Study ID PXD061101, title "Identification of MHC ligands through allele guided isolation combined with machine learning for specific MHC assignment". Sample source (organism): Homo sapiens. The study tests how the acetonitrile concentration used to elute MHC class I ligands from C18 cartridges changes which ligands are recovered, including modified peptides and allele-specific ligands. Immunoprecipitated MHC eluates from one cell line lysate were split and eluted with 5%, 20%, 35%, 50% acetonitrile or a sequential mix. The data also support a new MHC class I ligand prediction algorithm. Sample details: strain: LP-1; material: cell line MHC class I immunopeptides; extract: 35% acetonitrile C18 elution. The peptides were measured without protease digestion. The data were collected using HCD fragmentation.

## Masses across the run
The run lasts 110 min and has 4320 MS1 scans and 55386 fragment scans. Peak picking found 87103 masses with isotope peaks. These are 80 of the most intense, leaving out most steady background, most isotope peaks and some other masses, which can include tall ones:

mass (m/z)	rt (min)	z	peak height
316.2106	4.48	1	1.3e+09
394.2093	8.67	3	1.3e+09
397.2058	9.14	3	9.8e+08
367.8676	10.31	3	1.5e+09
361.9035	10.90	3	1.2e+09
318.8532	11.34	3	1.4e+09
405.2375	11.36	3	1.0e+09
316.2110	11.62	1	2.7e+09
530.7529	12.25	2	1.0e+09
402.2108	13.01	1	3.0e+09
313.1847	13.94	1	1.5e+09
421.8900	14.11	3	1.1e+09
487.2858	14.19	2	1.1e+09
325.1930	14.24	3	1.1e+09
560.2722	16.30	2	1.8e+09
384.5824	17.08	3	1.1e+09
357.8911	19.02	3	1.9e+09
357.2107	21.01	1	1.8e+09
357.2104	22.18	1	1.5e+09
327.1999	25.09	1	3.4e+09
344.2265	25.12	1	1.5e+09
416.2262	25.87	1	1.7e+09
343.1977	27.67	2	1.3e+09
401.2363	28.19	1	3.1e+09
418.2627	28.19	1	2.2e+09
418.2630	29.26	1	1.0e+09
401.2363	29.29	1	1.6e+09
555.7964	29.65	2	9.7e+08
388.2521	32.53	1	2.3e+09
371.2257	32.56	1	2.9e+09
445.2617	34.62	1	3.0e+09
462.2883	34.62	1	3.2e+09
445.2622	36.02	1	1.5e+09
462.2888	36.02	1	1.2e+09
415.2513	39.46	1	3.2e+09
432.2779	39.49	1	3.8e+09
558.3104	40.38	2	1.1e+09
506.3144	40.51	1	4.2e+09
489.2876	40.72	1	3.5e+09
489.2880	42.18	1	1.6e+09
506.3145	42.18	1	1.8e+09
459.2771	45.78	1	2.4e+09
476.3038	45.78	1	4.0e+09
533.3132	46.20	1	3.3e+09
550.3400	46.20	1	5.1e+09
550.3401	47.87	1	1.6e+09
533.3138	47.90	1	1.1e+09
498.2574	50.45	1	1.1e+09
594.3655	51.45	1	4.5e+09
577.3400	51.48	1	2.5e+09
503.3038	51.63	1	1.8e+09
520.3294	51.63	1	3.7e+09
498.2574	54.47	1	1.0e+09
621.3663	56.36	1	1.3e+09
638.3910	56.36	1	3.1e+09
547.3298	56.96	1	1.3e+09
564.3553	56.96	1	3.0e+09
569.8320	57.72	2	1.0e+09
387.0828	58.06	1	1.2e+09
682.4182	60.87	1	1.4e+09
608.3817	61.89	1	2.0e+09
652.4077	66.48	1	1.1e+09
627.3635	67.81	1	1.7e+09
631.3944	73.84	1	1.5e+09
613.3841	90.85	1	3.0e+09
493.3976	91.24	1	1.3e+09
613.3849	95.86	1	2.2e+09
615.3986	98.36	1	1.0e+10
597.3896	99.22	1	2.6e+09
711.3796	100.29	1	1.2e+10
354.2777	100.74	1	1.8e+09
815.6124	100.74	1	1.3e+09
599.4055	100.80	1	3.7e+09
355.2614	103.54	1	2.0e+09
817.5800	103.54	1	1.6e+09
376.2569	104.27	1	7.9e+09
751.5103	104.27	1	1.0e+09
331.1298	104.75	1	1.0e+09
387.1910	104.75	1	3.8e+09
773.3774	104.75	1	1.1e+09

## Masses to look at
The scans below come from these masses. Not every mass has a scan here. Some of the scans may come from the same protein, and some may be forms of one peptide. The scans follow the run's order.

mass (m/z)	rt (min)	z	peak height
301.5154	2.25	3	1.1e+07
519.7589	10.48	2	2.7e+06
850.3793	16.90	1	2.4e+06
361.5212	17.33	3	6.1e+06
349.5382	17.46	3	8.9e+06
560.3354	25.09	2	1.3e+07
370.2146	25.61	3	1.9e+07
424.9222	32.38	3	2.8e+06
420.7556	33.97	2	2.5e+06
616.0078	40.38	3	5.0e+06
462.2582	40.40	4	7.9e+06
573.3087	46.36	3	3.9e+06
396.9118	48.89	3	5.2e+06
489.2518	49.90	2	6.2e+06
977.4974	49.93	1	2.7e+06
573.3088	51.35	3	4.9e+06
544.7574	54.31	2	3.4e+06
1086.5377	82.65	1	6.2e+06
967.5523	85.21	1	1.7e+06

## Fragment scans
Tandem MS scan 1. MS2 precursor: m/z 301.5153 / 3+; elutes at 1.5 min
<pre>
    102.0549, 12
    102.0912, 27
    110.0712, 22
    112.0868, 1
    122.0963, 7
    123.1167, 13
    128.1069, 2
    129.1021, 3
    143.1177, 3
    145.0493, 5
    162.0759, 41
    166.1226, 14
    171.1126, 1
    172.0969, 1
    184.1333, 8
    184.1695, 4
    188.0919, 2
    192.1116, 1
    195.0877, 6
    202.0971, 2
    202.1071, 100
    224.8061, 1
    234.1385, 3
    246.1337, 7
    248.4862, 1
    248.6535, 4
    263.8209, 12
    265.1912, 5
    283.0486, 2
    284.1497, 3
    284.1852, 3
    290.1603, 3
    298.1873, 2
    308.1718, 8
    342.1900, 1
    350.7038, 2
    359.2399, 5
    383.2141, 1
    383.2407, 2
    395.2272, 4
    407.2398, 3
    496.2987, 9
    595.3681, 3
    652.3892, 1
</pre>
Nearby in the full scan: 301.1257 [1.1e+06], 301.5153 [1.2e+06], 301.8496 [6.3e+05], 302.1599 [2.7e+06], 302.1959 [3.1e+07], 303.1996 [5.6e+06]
Ranking:
- HGIVHRAL, probability 99%
Fragment ions: 110.0712 [H immonium] | 112.0868 [R-NH3 immonium] | 195.0877 [b2] | 248.6535 [y4++] | 290.1603 [b3-H2O] | 298.1873 [y5++] | 308.1718 [b3] | 342.1900 [b6-NH3++] | 350.7038 [b6++] | 359.2399 [y3] | 383.2407 [y7++] | 407.2398 [b4] | 496.2987 [y4] | 595.3681 [y5]

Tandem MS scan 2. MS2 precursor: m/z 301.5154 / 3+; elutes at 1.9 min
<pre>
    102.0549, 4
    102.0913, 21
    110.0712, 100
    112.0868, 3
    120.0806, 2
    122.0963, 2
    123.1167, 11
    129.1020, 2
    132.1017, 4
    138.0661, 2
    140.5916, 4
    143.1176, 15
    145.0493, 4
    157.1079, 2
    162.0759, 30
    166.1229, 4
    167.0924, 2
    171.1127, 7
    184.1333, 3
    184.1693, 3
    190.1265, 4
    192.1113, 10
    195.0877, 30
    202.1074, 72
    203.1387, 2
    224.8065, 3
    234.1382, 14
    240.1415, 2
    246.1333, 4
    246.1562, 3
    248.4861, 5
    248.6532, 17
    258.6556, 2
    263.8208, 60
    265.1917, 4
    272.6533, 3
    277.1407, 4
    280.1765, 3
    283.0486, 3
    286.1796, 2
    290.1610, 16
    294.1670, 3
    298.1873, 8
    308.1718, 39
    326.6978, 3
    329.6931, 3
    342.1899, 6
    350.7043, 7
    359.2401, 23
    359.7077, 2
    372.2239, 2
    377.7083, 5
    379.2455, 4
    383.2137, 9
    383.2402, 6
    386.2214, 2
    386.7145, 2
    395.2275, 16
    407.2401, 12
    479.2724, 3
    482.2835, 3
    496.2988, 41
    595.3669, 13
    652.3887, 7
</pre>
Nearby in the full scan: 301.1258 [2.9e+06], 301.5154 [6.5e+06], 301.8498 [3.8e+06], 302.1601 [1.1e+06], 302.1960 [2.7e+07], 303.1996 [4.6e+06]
The same precursor as scan 1 and at about the same time. The peaks in common include scan 1's b4, b6++, y3, y4, y4++, y5, y5++ and y7++.
Ranking:
- HGIVHRAL, probability 99%
Fragment ions: 110.0712 [H immonium] | 112.0868 [R-NH3 immonium] | 132.1017 [y1] | 143.1176 [internal-GI-CO] | 167.0924 [a2] | 171.1127 [internal-GI] | 195.0877 [b2] | 203.1387 [y2] | 240.1415 [y4-NH3++] | 248.6532 [y4++] | 272.6533 [b5++] | 280.1765 [a3] | 290.1610 [b3-H2O] | 294.1670 [internal-HR] | 298.1873 [y5++] | 308.1718 [b3] | 342.1899 [b6-NH3++] | 350.7043 [b6++] | 359.2401 [y3] | 377.7083 [b7-NH3++] | 379.2455 [a4] | 383.2402 [y7++] | 386.2214 [b7++] | 407.2401 [b4] | 479.2724 [y4-NH3] | 496.2988 [y4] | 595.3669 [y5]

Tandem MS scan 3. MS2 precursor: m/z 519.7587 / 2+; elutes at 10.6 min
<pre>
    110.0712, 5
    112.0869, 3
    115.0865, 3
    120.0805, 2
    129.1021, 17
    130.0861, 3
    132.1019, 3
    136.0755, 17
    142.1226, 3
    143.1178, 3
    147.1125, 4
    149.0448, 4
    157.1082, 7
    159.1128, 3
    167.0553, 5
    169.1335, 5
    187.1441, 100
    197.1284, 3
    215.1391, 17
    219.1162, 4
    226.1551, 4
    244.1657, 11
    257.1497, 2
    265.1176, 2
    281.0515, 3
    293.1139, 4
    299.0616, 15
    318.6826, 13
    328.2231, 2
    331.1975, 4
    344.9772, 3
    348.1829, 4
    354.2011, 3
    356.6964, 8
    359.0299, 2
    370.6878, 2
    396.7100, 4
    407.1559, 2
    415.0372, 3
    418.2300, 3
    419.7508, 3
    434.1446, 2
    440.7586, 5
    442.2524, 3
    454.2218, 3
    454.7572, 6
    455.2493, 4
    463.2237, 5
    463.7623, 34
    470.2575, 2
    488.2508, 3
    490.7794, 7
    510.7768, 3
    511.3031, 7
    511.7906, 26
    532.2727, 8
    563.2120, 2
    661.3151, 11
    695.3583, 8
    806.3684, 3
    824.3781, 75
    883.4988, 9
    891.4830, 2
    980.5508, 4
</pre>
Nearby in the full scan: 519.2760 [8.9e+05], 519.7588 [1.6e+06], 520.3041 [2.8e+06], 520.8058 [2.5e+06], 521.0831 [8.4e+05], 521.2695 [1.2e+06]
Ranking:
- TIYENSSPK, probability 99%
Fragment ions: 129.1021 [y1-H2O] | 130.0861 [y1-NH3] | 136.0755 [Y immonium] | 147.1125 [y1] | 187.1441 [a2] | 197.1284 [b2-H2O] | 215.1391 [b2] | 226.1551 [y2-H2O] | 244.1657 [y2] | 265.1176 [internal-YE-CO] | 293.1139 [internal-YE] | 331.1975 [y3] | 407.1559 [internal-YEN] | 418.2300 [y4] | 532.2727 [y5] | 661.3151 [y6] | 806.3684 [y7-H2O] | 824.3781 [y7]

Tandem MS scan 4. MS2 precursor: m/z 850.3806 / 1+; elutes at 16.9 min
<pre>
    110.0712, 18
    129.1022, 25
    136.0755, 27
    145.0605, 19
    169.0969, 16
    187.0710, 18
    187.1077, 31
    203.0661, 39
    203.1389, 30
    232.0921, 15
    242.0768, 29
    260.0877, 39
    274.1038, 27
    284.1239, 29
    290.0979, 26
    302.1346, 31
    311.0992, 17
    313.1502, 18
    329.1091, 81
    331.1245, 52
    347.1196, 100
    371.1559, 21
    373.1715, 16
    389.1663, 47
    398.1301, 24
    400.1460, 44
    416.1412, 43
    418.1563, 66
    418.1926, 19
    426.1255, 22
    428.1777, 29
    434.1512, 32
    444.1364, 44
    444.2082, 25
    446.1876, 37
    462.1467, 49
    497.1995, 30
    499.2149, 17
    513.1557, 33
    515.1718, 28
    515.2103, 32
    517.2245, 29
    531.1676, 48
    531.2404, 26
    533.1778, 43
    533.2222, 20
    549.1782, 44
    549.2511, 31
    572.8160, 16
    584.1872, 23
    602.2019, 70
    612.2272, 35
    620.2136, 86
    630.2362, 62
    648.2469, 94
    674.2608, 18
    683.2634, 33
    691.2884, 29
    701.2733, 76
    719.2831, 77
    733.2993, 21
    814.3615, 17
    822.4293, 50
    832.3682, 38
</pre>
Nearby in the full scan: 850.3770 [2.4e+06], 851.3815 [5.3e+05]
Ranking:
- VSDSGSDAL, probability 99%
Fragment ions: 187.1077 [b2] | 203.1389 [y2] | 232.0921 [internal-SGS] | 242.0768 [internal-DSG-H2O] | 260.0877 [internal-DSG] | 274.1038 [internal-SDA] | 290.0979 [internal-SDS] | 302.1346 [b3] | 331.1245 [internal-GSDA] | 347.1196 [internal-SDSG] | 371.1559 [b4-H2O] | 389.1663 [b4] | 418.1926 [a5] | 428.1777 [b5-H2O] | 444.2082 [y5-H2O] | 446.1876 [b5] | 515.2103 [b6-H2O] | 531.2404 [y6-H2O] | 533.2222 [b6] | 549.2511 [y6] | 630.2362 [b7-H2O] | 648.2469 [b7] | 691.2884 [a8] | 701.2733 [b8-H2O] | 719.2831 [b8] | 733.2993 [y8-H2O] | 832.3682 [precursor-H2O]

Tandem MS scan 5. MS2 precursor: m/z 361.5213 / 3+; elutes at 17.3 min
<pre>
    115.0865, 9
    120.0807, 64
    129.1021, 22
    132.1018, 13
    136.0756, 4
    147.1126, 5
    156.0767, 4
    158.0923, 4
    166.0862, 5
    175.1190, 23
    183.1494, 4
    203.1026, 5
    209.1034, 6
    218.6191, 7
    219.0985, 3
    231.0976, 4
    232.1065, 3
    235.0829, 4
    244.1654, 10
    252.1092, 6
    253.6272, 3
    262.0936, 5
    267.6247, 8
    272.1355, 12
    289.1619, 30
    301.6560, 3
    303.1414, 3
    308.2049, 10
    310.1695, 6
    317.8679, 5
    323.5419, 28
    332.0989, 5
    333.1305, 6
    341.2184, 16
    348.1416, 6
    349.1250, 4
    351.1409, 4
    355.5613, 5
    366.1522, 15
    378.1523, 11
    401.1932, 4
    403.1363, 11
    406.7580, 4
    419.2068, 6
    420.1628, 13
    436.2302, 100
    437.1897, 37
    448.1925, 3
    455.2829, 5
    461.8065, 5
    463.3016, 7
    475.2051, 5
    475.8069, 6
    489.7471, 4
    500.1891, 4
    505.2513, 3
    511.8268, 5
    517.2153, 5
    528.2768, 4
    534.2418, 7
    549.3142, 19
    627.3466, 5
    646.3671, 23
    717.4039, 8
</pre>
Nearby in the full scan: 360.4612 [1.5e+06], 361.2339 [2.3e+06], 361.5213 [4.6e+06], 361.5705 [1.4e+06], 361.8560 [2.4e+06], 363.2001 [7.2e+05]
Ranking:
- NNHAPLFNR, probability 95%
Fragment ions: 120.0807 [F immonium] | 158.0923 [y1-NH3] | 175.1190 [y1] | 209.1034 [internal-HA] | 218.6191 [y3++] | 219.0985 [b4++] | 252.1092 [internal-NH] | 267.6247 [b5++] | 272.1355 [y2-NH3] | 289.1619 [y2] | 348.1416 [b3-H2O] | 349.1250 [b3-NH3] | 366.1522 [b3] | 419.2068 [y3-NH3] | 420.1628 [b4-NH3] | 436.2302 [y3] | 437.1897 [b4] | 517.2153 [b5-NH3] | 534.2418 [b5] | 549.3142 [y4] | 646.3671 [y5] | 717.4039 [y6]

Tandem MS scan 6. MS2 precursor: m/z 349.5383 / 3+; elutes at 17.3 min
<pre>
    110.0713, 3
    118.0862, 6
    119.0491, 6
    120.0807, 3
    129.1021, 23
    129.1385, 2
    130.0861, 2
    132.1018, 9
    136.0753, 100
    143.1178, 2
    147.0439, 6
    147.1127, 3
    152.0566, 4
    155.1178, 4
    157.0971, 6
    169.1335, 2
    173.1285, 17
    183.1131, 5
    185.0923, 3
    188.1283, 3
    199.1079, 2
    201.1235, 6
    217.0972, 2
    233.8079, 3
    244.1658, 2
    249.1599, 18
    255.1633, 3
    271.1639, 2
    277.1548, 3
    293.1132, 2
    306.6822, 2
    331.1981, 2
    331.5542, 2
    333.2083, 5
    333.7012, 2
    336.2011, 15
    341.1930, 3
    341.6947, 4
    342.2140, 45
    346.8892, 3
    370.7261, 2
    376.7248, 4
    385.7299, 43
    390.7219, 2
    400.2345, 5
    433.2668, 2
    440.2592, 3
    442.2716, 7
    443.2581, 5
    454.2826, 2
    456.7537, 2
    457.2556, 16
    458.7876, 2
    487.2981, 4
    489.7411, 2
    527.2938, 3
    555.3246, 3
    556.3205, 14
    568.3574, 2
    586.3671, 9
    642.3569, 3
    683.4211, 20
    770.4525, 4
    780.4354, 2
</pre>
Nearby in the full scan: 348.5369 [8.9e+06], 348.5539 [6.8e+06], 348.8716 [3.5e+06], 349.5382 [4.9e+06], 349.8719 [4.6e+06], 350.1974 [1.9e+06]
Ranking:
- YLSPVRSPK, probability 99%
Fragment ions: 129.1021 [y1-H2O] | 130.0861 [y1-NH3] | 136.0753 [Y immonium] | 147.1127 [y1] | 157.0971 [y3-H2O++] | 173.1285 [internal-LS-CO] | 183.1131 [internal-LS-H2O] | 185.0923 [internal-SP] | 201.1235 [internal-LS] | 244.1658 [y2] | 249.1599 [a2] | 277.1548 [b2] | 331.1981 [y3] | 333.2083 [y6-H2O++] | 333.7012 [y6-NH3++] | 341.1930 [internal-RSP] | 342.2140 [y6++] | 376.7248 [y7-H2O++] | 385.7299 [y7++] | 433.2668 [y8-H2O++] | 440.2592 [internal-SPVR] | 442.2716 [y8++] | 487.2981 [y4] | 568.3574 [y5-H2O] | 586.3671 [y5] | 683.4211 [y6] | 770.4525 [y7]

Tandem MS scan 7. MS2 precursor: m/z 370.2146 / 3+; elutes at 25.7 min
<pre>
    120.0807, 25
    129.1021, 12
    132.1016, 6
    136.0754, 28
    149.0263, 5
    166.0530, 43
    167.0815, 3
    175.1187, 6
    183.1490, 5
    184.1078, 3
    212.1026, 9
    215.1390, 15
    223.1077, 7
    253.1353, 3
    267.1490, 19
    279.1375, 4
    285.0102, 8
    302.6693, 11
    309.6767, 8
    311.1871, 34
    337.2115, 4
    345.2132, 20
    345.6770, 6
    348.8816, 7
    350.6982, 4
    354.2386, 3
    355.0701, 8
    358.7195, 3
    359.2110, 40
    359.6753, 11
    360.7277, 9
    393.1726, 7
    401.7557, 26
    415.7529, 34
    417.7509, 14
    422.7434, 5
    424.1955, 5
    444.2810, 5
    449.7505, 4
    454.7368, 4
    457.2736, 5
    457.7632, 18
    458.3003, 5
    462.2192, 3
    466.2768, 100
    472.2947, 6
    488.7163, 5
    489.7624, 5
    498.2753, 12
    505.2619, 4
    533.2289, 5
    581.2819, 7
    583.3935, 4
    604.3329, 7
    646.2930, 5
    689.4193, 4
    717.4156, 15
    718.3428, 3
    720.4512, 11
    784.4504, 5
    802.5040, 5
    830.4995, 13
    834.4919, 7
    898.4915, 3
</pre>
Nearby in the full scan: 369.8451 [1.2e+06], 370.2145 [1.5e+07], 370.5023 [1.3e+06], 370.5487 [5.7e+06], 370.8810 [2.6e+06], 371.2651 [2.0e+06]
Ranking:
- LPNHRVLIM[+15.9949], probability 99%
Fragment ions: 166.0530 [y1] | 183.1490 [a2] | 215.1390 [y2-CH4SO] | 279.1375 [y2] | 309.6767 [b5++] | 348.8816 [precursor-CH4SO+++] | 350.6982 [b6-NH3++] | 359.2110 [b6++] | 415.7529 [b7++] | 417.7509 [y7-CH4SO++] | 449.7505 [y7++] | 466.2768 [y8-CH4SO++] | 472.2947 [b8++] | 489.7624 [y8-NH3++] | 498.2753 [y8++] | 505.2619 [internal-PNHR] | 583.3935 [y5-CH4SO] | 604.3329 [internal-PNHRV] | 689.4193 [a6] | 717.4156 [b6] | 720.4512 [y6-CH4SO] | 784.4504 [y6] | 802.5040 [a7] | 830.4995 [b7] | 834.4919 [y7-CH4SO] | 898.4915 [y7]

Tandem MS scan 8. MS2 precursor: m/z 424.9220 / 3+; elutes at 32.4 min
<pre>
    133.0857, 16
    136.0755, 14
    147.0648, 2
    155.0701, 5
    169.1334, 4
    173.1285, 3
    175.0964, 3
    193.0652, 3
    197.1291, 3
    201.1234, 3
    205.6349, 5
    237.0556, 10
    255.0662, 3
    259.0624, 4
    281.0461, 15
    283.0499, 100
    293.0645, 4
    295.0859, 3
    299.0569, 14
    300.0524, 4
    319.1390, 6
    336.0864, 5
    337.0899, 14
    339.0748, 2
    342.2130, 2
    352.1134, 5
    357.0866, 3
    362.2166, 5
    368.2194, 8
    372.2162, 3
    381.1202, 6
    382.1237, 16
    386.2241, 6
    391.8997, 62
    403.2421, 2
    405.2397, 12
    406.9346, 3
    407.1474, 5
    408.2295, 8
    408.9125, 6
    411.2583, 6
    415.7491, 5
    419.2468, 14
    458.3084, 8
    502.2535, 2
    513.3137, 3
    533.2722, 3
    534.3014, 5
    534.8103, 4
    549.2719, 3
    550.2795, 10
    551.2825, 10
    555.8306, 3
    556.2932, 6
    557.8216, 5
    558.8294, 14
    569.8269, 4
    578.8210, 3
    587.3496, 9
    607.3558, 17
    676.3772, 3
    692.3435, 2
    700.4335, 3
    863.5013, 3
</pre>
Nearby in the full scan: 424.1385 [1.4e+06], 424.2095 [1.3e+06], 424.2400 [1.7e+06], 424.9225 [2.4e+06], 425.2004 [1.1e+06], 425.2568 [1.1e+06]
Ranking:
- RPRYLEIRAV, probability 99%
Fragment ions: 136.0755 [Y immonium] | 205.6349 [b3++] | 408.2295 [b6++] | 419.2468 [precursor-NH3+++] | 458.3084 [y4] | 556.2932 [b4-NH3] | 558.8294 [y9++] | 569.8269 [b9-NH3++] | 587.3496 [y5] | 700.4335 [y6] | 863.5013 [y7]

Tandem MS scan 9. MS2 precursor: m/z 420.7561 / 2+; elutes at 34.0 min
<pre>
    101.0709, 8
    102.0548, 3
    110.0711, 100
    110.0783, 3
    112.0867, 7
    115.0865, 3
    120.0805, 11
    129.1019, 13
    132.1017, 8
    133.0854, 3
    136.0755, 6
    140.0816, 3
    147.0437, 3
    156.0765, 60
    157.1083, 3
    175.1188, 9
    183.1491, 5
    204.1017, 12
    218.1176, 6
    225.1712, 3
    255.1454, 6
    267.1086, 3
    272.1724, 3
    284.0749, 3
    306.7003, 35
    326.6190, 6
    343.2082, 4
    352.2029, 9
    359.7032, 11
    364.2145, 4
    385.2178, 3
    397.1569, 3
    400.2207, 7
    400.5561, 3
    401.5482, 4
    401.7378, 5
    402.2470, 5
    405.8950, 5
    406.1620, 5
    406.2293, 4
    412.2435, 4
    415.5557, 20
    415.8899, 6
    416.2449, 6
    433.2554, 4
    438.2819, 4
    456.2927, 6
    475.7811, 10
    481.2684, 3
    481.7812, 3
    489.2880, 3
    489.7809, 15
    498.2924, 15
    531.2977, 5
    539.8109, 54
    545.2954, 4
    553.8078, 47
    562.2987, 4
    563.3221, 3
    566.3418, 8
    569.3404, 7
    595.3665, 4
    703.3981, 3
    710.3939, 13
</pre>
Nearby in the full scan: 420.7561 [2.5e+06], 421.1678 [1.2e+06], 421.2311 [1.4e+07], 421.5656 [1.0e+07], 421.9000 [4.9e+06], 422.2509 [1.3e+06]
Ranking: none found

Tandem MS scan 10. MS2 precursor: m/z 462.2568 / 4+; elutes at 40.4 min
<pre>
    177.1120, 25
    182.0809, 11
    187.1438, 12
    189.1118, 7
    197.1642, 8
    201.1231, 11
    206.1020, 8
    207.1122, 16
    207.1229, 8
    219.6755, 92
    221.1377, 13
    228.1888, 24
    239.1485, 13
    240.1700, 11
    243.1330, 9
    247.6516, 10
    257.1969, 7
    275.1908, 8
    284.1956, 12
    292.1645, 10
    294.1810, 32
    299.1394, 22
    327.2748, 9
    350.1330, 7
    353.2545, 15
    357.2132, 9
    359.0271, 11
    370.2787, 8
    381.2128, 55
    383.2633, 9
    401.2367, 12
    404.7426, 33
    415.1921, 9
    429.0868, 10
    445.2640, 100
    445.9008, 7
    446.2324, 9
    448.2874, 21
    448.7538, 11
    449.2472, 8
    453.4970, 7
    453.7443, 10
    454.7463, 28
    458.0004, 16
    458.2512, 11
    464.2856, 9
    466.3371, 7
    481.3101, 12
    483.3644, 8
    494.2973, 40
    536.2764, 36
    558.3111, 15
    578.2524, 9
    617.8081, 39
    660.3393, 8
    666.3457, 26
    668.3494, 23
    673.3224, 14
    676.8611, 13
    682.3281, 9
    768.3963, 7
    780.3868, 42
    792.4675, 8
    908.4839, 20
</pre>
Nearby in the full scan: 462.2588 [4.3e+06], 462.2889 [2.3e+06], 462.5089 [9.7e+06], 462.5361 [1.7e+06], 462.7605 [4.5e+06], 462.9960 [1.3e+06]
Ranking:
- KKLIEYYKNGDLSFK, probability 99%
Fragment ions: 201.1231 [internal-LS] | 240.1700 [b2-NH3] | 243.1330 [internal-IE] | 247.6516 [y4++] | 257.1969 [b2] | 292.1645 [internal-YK] | 294.1810 [y2] | 353.2545 [b3-NH3] | 370.2787 [b3] | 381.2128 [y3] | 415.1921 [internal-KNGD] | 446.2324 [y8-NH3++] | 454.7463 [y8++] | 458.0004 [precursor-NH3++++] | 458.2512 [precursor-NH3++++ 13C] | 466.3371 [b4-NH3] | 483.3644 [b4] | 494.2973 [y4] | 536.2764 [y9++] | 617.8081 [y10++] | 666.3457 [y6] | 668.3494 [b11-NH3++] | 673.3224 [y11-H2O++] | 676.8611 [b11++] | 682.3281 [y11++] | 780.3868 [y7] | 908.4839 [y8]

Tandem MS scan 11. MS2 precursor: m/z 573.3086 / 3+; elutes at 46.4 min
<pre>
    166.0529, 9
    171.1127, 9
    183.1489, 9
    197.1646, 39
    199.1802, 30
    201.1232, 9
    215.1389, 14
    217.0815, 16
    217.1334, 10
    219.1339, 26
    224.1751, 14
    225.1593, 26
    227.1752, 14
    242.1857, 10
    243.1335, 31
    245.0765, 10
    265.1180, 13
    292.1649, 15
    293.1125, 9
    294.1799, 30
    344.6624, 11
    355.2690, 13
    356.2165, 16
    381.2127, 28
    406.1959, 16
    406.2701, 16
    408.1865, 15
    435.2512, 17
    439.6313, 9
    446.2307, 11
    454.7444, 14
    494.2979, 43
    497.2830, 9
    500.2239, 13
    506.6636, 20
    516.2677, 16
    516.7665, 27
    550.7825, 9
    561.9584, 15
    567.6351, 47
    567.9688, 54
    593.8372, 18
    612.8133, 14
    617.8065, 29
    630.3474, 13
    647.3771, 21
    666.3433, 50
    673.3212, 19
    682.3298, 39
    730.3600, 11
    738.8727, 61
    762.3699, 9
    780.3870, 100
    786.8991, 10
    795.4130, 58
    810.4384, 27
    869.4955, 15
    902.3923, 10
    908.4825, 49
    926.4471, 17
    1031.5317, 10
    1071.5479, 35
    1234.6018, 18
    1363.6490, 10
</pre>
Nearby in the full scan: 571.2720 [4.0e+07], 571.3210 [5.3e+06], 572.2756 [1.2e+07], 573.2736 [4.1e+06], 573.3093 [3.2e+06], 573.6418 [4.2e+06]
Relative to scan 10, this peptide measures about 128.09 Da lighter. Recurring here: scan 10's y3, y4, y6, y7, y8, y8++, y10++ and y11++. Shifted by that mass, divided by the ion's charge: scan 10's b3 to 242.1857 (b2 here), b4 to 355.2690 (b3 here), b11++ to 612.8133 (b10++ here).
Ranking:
- KLIEYYKNGDLSFK, probability 99%
Fragment ions: 199.1802 [internal-LI-CO] | 201.1232 [internal-LS] | 215.1389 [internal-IE-CO] | 224.1751 [b2-H2O] | 225.1593 [b2-NH3] | 227.1752 [internal-LI] | 242.1857 [b2] | 243.1335 [internal-IE] | 265.1180 [internal-EY-CO] | 292.1649 [internal-YK] | 293.1125 [internal-EY] | 294.1799 [y2] | 355.2690 [b3] | 356.2165 [internal-LIE] | 381.2127 [y3] | 406.1959 [internal-IEY] | 446.2307 [y8-NH3++] | 454.7444 [y8++] | 494.2979 [y4] | 567.6351 [precursor-NH3+++] | 567.9688 [precursor-NH3+++ 13C] | 612.8133 [b10++] | 617.8065 [y10++] | 630.3474 [b5-NH3] | 647.3771 [b5] | 666.3433 [y6] | 673.3212 [y11-H2O++] | 682.3298 [y11++] | 730.3600 [y12-NH3++] | 738.8727 [y12++] | 762.3699 [y7-H2O] | 780.3870 [y7] | 786.8991 [y13-NH3++] | 795.4130 [y13++] | 810.4384 [b6] | 908.4825 [y8] | 1071.5479 [y9] | 1234.6018 [y10] | 1363.6490 [y11]

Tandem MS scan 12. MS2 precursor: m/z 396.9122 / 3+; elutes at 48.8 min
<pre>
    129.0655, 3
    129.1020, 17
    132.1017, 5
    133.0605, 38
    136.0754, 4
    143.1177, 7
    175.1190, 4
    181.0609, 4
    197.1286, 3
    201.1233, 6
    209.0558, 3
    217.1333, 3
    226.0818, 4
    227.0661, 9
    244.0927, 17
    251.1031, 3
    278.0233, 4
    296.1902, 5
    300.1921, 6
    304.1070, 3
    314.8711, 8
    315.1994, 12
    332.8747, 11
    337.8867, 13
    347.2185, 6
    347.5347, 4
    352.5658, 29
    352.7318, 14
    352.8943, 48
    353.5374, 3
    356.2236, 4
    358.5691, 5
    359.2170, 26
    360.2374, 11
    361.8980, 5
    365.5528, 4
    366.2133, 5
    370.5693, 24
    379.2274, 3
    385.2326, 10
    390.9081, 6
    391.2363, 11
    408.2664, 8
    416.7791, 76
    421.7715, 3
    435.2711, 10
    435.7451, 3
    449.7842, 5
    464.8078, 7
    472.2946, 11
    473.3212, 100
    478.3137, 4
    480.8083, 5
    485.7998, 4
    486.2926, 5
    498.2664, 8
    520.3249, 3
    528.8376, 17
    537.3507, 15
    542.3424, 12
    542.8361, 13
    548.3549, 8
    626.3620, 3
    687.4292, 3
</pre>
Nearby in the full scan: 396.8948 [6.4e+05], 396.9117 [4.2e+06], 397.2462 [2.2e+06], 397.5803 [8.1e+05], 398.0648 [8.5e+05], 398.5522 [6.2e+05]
Ranking:
- DQLKRIFRL, probability 99%
Fragment ions: 132.1017 [y1] | 226.0818 [b2-H2O] | 227.0661 [b2-NH3] | 244.0927 [b2] | 352.7318 [y5++] | 358.5691 [y8+++] | 390.9081 [precursor-H2O+++] | 391.2363 [precursor-NH3+++] | 408.2664 [y6-NH3++] | 416.7791 [y6++] | 435.2711 [y3] | 464.8078 [y7-NH3++] | 473.3212 [y7++] | 528.8376 [y8-NH3++] | 537.3507 [y8++] | 548.3549 [y4] | 687.4292 [y5-NH3]

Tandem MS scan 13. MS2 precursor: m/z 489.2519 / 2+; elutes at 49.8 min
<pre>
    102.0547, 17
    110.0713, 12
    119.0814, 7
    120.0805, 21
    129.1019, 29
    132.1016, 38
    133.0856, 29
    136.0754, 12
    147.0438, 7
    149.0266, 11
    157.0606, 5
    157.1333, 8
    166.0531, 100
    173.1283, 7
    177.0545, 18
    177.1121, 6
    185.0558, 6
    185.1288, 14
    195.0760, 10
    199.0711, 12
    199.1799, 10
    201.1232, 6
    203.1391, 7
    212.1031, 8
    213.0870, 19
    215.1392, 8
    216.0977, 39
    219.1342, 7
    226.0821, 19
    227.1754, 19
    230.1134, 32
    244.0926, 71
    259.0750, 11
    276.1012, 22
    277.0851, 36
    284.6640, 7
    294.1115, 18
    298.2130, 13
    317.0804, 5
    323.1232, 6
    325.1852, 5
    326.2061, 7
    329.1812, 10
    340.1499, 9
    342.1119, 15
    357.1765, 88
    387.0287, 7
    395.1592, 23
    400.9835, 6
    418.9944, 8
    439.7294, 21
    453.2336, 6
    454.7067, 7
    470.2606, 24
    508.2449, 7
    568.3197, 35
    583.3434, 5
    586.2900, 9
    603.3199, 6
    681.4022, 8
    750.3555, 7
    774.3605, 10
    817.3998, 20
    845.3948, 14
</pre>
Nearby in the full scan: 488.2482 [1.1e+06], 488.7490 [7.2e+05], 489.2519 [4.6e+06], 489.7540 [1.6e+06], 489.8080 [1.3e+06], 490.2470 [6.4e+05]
Ranking:
- NELLLTQM[+15.9949], probability 99%
Fragment ions: 102.0547 [E immonium] | 166.0531 [y1] | 199.1799 [internal-LL-CO] | 215.1392 [internal-LT] | 216.0977 [a2] | 226.0821 [b2-H2O] | 227.1754 [internal-LL] | 230.1134 [y2-CH4SO] | 244.0926 [b2] | 276.1012 [y2-H2O] | 277.0851 [y2-NH3] | 294.1115 [y2] | 329.1812 [a3] | 340.1499 [b3-NH3] | 357.1765 [b3] | 395.1592 [y3] | 453.2336 [b4-NH3] | 470.2606 [b4] | 508.2449 [y4] | 583.3434 [b5] | 603.3199 [y5-H2O]

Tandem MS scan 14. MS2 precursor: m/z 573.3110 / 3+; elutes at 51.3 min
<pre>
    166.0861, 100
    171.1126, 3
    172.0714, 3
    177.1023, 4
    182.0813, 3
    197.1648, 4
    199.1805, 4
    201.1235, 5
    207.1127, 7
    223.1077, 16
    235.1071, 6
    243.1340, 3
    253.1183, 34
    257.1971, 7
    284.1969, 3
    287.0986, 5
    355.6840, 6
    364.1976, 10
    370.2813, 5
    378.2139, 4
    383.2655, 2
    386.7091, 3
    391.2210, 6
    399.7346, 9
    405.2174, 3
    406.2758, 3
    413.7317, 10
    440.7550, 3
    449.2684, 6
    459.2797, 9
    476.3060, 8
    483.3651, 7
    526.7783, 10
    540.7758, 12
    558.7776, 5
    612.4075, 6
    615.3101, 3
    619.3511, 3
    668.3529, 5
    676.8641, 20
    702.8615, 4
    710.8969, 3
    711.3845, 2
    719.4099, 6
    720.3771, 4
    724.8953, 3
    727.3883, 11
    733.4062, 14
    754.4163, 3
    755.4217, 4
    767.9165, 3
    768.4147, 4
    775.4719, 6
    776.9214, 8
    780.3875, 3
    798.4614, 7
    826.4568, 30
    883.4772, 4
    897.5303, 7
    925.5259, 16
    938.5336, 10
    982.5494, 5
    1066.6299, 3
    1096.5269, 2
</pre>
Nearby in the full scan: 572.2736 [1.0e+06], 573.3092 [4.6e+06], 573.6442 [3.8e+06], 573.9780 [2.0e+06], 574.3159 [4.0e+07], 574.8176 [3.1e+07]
Relative to scan 10, this peptide measures about 128.09 Da lighter. The peaks in common include scan 10's b2, b3, b4 and b11++. Moved by the same mass: that scan's y3 to 253.1183 (y2 here), y8 to 780.3875 (y7 here).
Ranking:
- KKLIEYYKNGDLSF, probability 99%
Fragment ions: 166.0861 [y1] | 172.0714 [internal-NG] | 201.1235 [internal-LS] | 235.1071 [y2-H2O] | 243.1340 [internal-IE] | 253.1183 [y2] | 257.1971 [b2] | 287.0986 [internal-NGD] | 370.2813 [b3] | 483.3651 [b4] | 612.4075 [b5] | 619.3511 [b10++] | 668.3529 [b11-NH3++] | 676.8641 [b11++] | 724.8953 [b12-NH3++] | 733.4062 [b12++] | 767.9165 [b13-H2O++] | 768.4147 [b13-NH3++] | 775.4719 [b6] | 776.9214 [b13++] | 780.3875 [y7] | 938.5336 [b7] | 1066.6299 [b8]

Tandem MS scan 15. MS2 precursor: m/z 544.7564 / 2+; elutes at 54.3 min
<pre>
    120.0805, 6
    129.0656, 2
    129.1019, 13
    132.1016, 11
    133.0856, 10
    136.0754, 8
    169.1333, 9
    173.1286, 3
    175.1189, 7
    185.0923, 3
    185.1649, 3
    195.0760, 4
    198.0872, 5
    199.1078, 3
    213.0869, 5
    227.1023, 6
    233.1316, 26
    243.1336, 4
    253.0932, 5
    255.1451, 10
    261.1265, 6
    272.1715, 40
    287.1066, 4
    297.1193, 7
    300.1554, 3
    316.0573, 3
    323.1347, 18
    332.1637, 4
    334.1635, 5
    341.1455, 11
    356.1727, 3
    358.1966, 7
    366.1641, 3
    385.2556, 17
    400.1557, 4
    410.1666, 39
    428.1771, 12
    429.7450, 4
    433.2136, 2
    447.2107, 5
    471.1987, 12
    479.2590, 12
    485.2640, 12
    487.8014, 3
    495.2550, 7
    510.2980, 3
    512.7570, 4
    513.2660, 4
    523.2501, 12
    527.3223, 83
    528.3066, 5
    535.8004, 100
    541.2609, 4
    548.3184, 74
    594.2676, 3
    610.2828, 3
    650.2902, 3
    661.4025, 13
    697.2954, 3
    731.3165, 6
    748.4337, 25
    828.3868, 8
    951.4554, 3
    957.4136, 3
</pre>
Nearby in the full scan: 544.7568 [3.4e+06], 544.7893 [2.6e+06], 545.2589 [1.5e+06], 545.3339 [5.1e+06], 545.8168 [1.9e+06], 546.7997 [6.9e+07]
Ranking:
- M[+15.9949]IAFHDPEL, probability 90%
Fragment ions: 120.0805 [F immonium] | 132.1016 [y1] | 233.1316 [a2] | 243.1336 [y2-H2O] | 261.1265 [b2] | 332.1637 [b3] | 358.1966 [y3] | 366.1641 [b6++] | 512.7570 [precursor-CH4SO++] | 610.2828 [y5] | 731.3165 [b6] | 957.4136 [b8]

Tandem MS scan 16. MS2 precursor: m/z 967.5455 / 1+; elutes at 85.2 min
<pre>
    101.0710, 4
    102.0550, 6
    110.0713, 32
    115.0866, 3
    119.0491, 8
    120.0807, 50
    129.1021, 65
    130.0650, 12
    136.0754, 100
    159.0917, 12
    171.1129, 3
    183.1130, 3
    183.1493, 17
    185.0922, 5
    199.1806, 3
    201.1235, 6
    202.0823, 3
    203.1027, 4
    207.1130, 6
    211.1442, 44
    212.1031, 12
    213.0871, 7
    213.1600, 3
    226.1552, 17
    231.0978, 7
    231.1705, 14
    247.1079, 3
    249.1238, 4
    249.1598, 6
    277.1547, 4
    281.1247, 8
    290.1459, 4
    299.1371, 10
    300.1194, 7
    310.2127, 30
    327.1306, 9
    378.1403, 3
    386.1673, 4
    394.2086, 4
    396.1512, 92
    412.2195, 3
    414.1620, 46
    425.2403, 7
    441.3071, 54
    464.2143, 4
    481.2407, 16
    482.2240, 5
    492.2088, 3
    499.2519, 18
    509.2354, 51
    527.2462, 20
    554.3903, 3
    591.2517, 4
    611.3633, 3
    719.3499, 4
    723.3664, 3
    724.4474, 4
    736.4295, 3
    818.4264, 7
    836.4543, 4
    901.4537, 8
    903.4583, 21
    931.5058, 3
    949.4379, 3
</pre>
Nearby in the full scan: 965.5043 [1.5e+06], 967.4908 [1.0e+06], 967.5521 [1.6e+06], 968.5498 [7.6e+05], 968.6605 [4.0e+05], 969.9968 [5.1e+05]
Ranking:
- DPNSIPLVL, probability 99%
Fragment ions: 185.0922 [a2] | 213.0871 [b2] | 213.1600 [y2-H2O] | 231.1705 [y2] | 299.1371 [a3] | 310.2127 [internal-PLV] | 327.1306 [b3] | 386.1673 [a4] | 396.1512 [b4-H2O] | 412.2195 [internal-PNSI] | 414.1620 [b4] | 441.3071 [y4] | 499.2519 [a5] | 509.2354 [b5-H2O] | 527.2462 [b5] | 554.3903 [y5] | 836.4543 [b8]

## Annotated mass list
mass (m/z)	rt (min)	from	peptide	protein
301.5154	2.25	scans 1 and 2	HGIVHRAL	TBCK
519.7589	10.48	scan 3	TIYENSSPK	FAT2
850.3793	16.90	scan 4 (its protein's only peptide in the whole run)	VSDSGSDAL	PDCD4 (rests on one peptide)
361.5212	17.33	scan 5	NNHAPLFNR	FAT2
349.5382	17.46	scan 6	YLSPVRSPK	RB1
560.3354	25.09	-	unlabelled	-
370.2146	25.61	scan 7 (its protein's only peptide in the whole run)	LPNHRVLIM[+15.9949]	ABHD14B (rests on one peptide)
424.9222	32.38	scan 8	RPRYLEIRAV	XPO5
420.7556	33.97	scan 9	unlabelled	-
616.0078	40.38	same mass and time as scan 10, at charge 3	KKLIEYYKNGDLSFK	GNPDA1
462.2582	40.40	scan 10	KKLIEYYKNGDLSFK	GNPDA1
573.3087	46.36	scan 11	KLIEYYKNGDLSFK	GNPDA1
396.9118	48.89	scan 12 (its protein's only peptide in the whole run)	DQLKRIFRL	CDK5 (rests on one peptide)
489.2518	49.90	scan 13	NELLLTQM[+15.9949]	XPO5
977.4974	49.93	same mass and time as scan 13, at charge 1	NELLLTQM[+15.9949]	XPO5
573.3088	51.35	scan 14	KKLIEYYKNGDLSF	GNPDA1
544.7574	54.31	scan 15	M[+15.9949]IAFHDPEL	TBCK
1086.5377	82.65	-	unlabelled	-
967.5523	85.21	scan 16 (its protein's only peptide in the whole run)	DPNSIPLVL	CNOT6L (rests on one peptide)

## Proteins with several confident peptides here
- Scans 1, 2 and 15: 2 peptides of TBC domain-containing protein kinase-like protein (TBCK, Q8TEA7). These scans cover residues 110-117 and 600-608 of its 893 residues.
- Scans 3 and 5: 2 peptides of Protocadherin Fat 2 (FAT2, Q9NYQ8). These scans cover residues 41-49 and 452-460 of its 4349 residues.
- Scans 8 and 13: 2 peptides of Exportin-5 (XPO5, Q9HAV4). These scans cover residues 636-643 and 1105-1114 of its 1204 residues.
- Scans 10, 11 and 14: 3 peptides of Glucosamine-6-phosphate deaminase 1 (GNPDA1, P46926). These scans cover residues 50-64 of its 289 residues.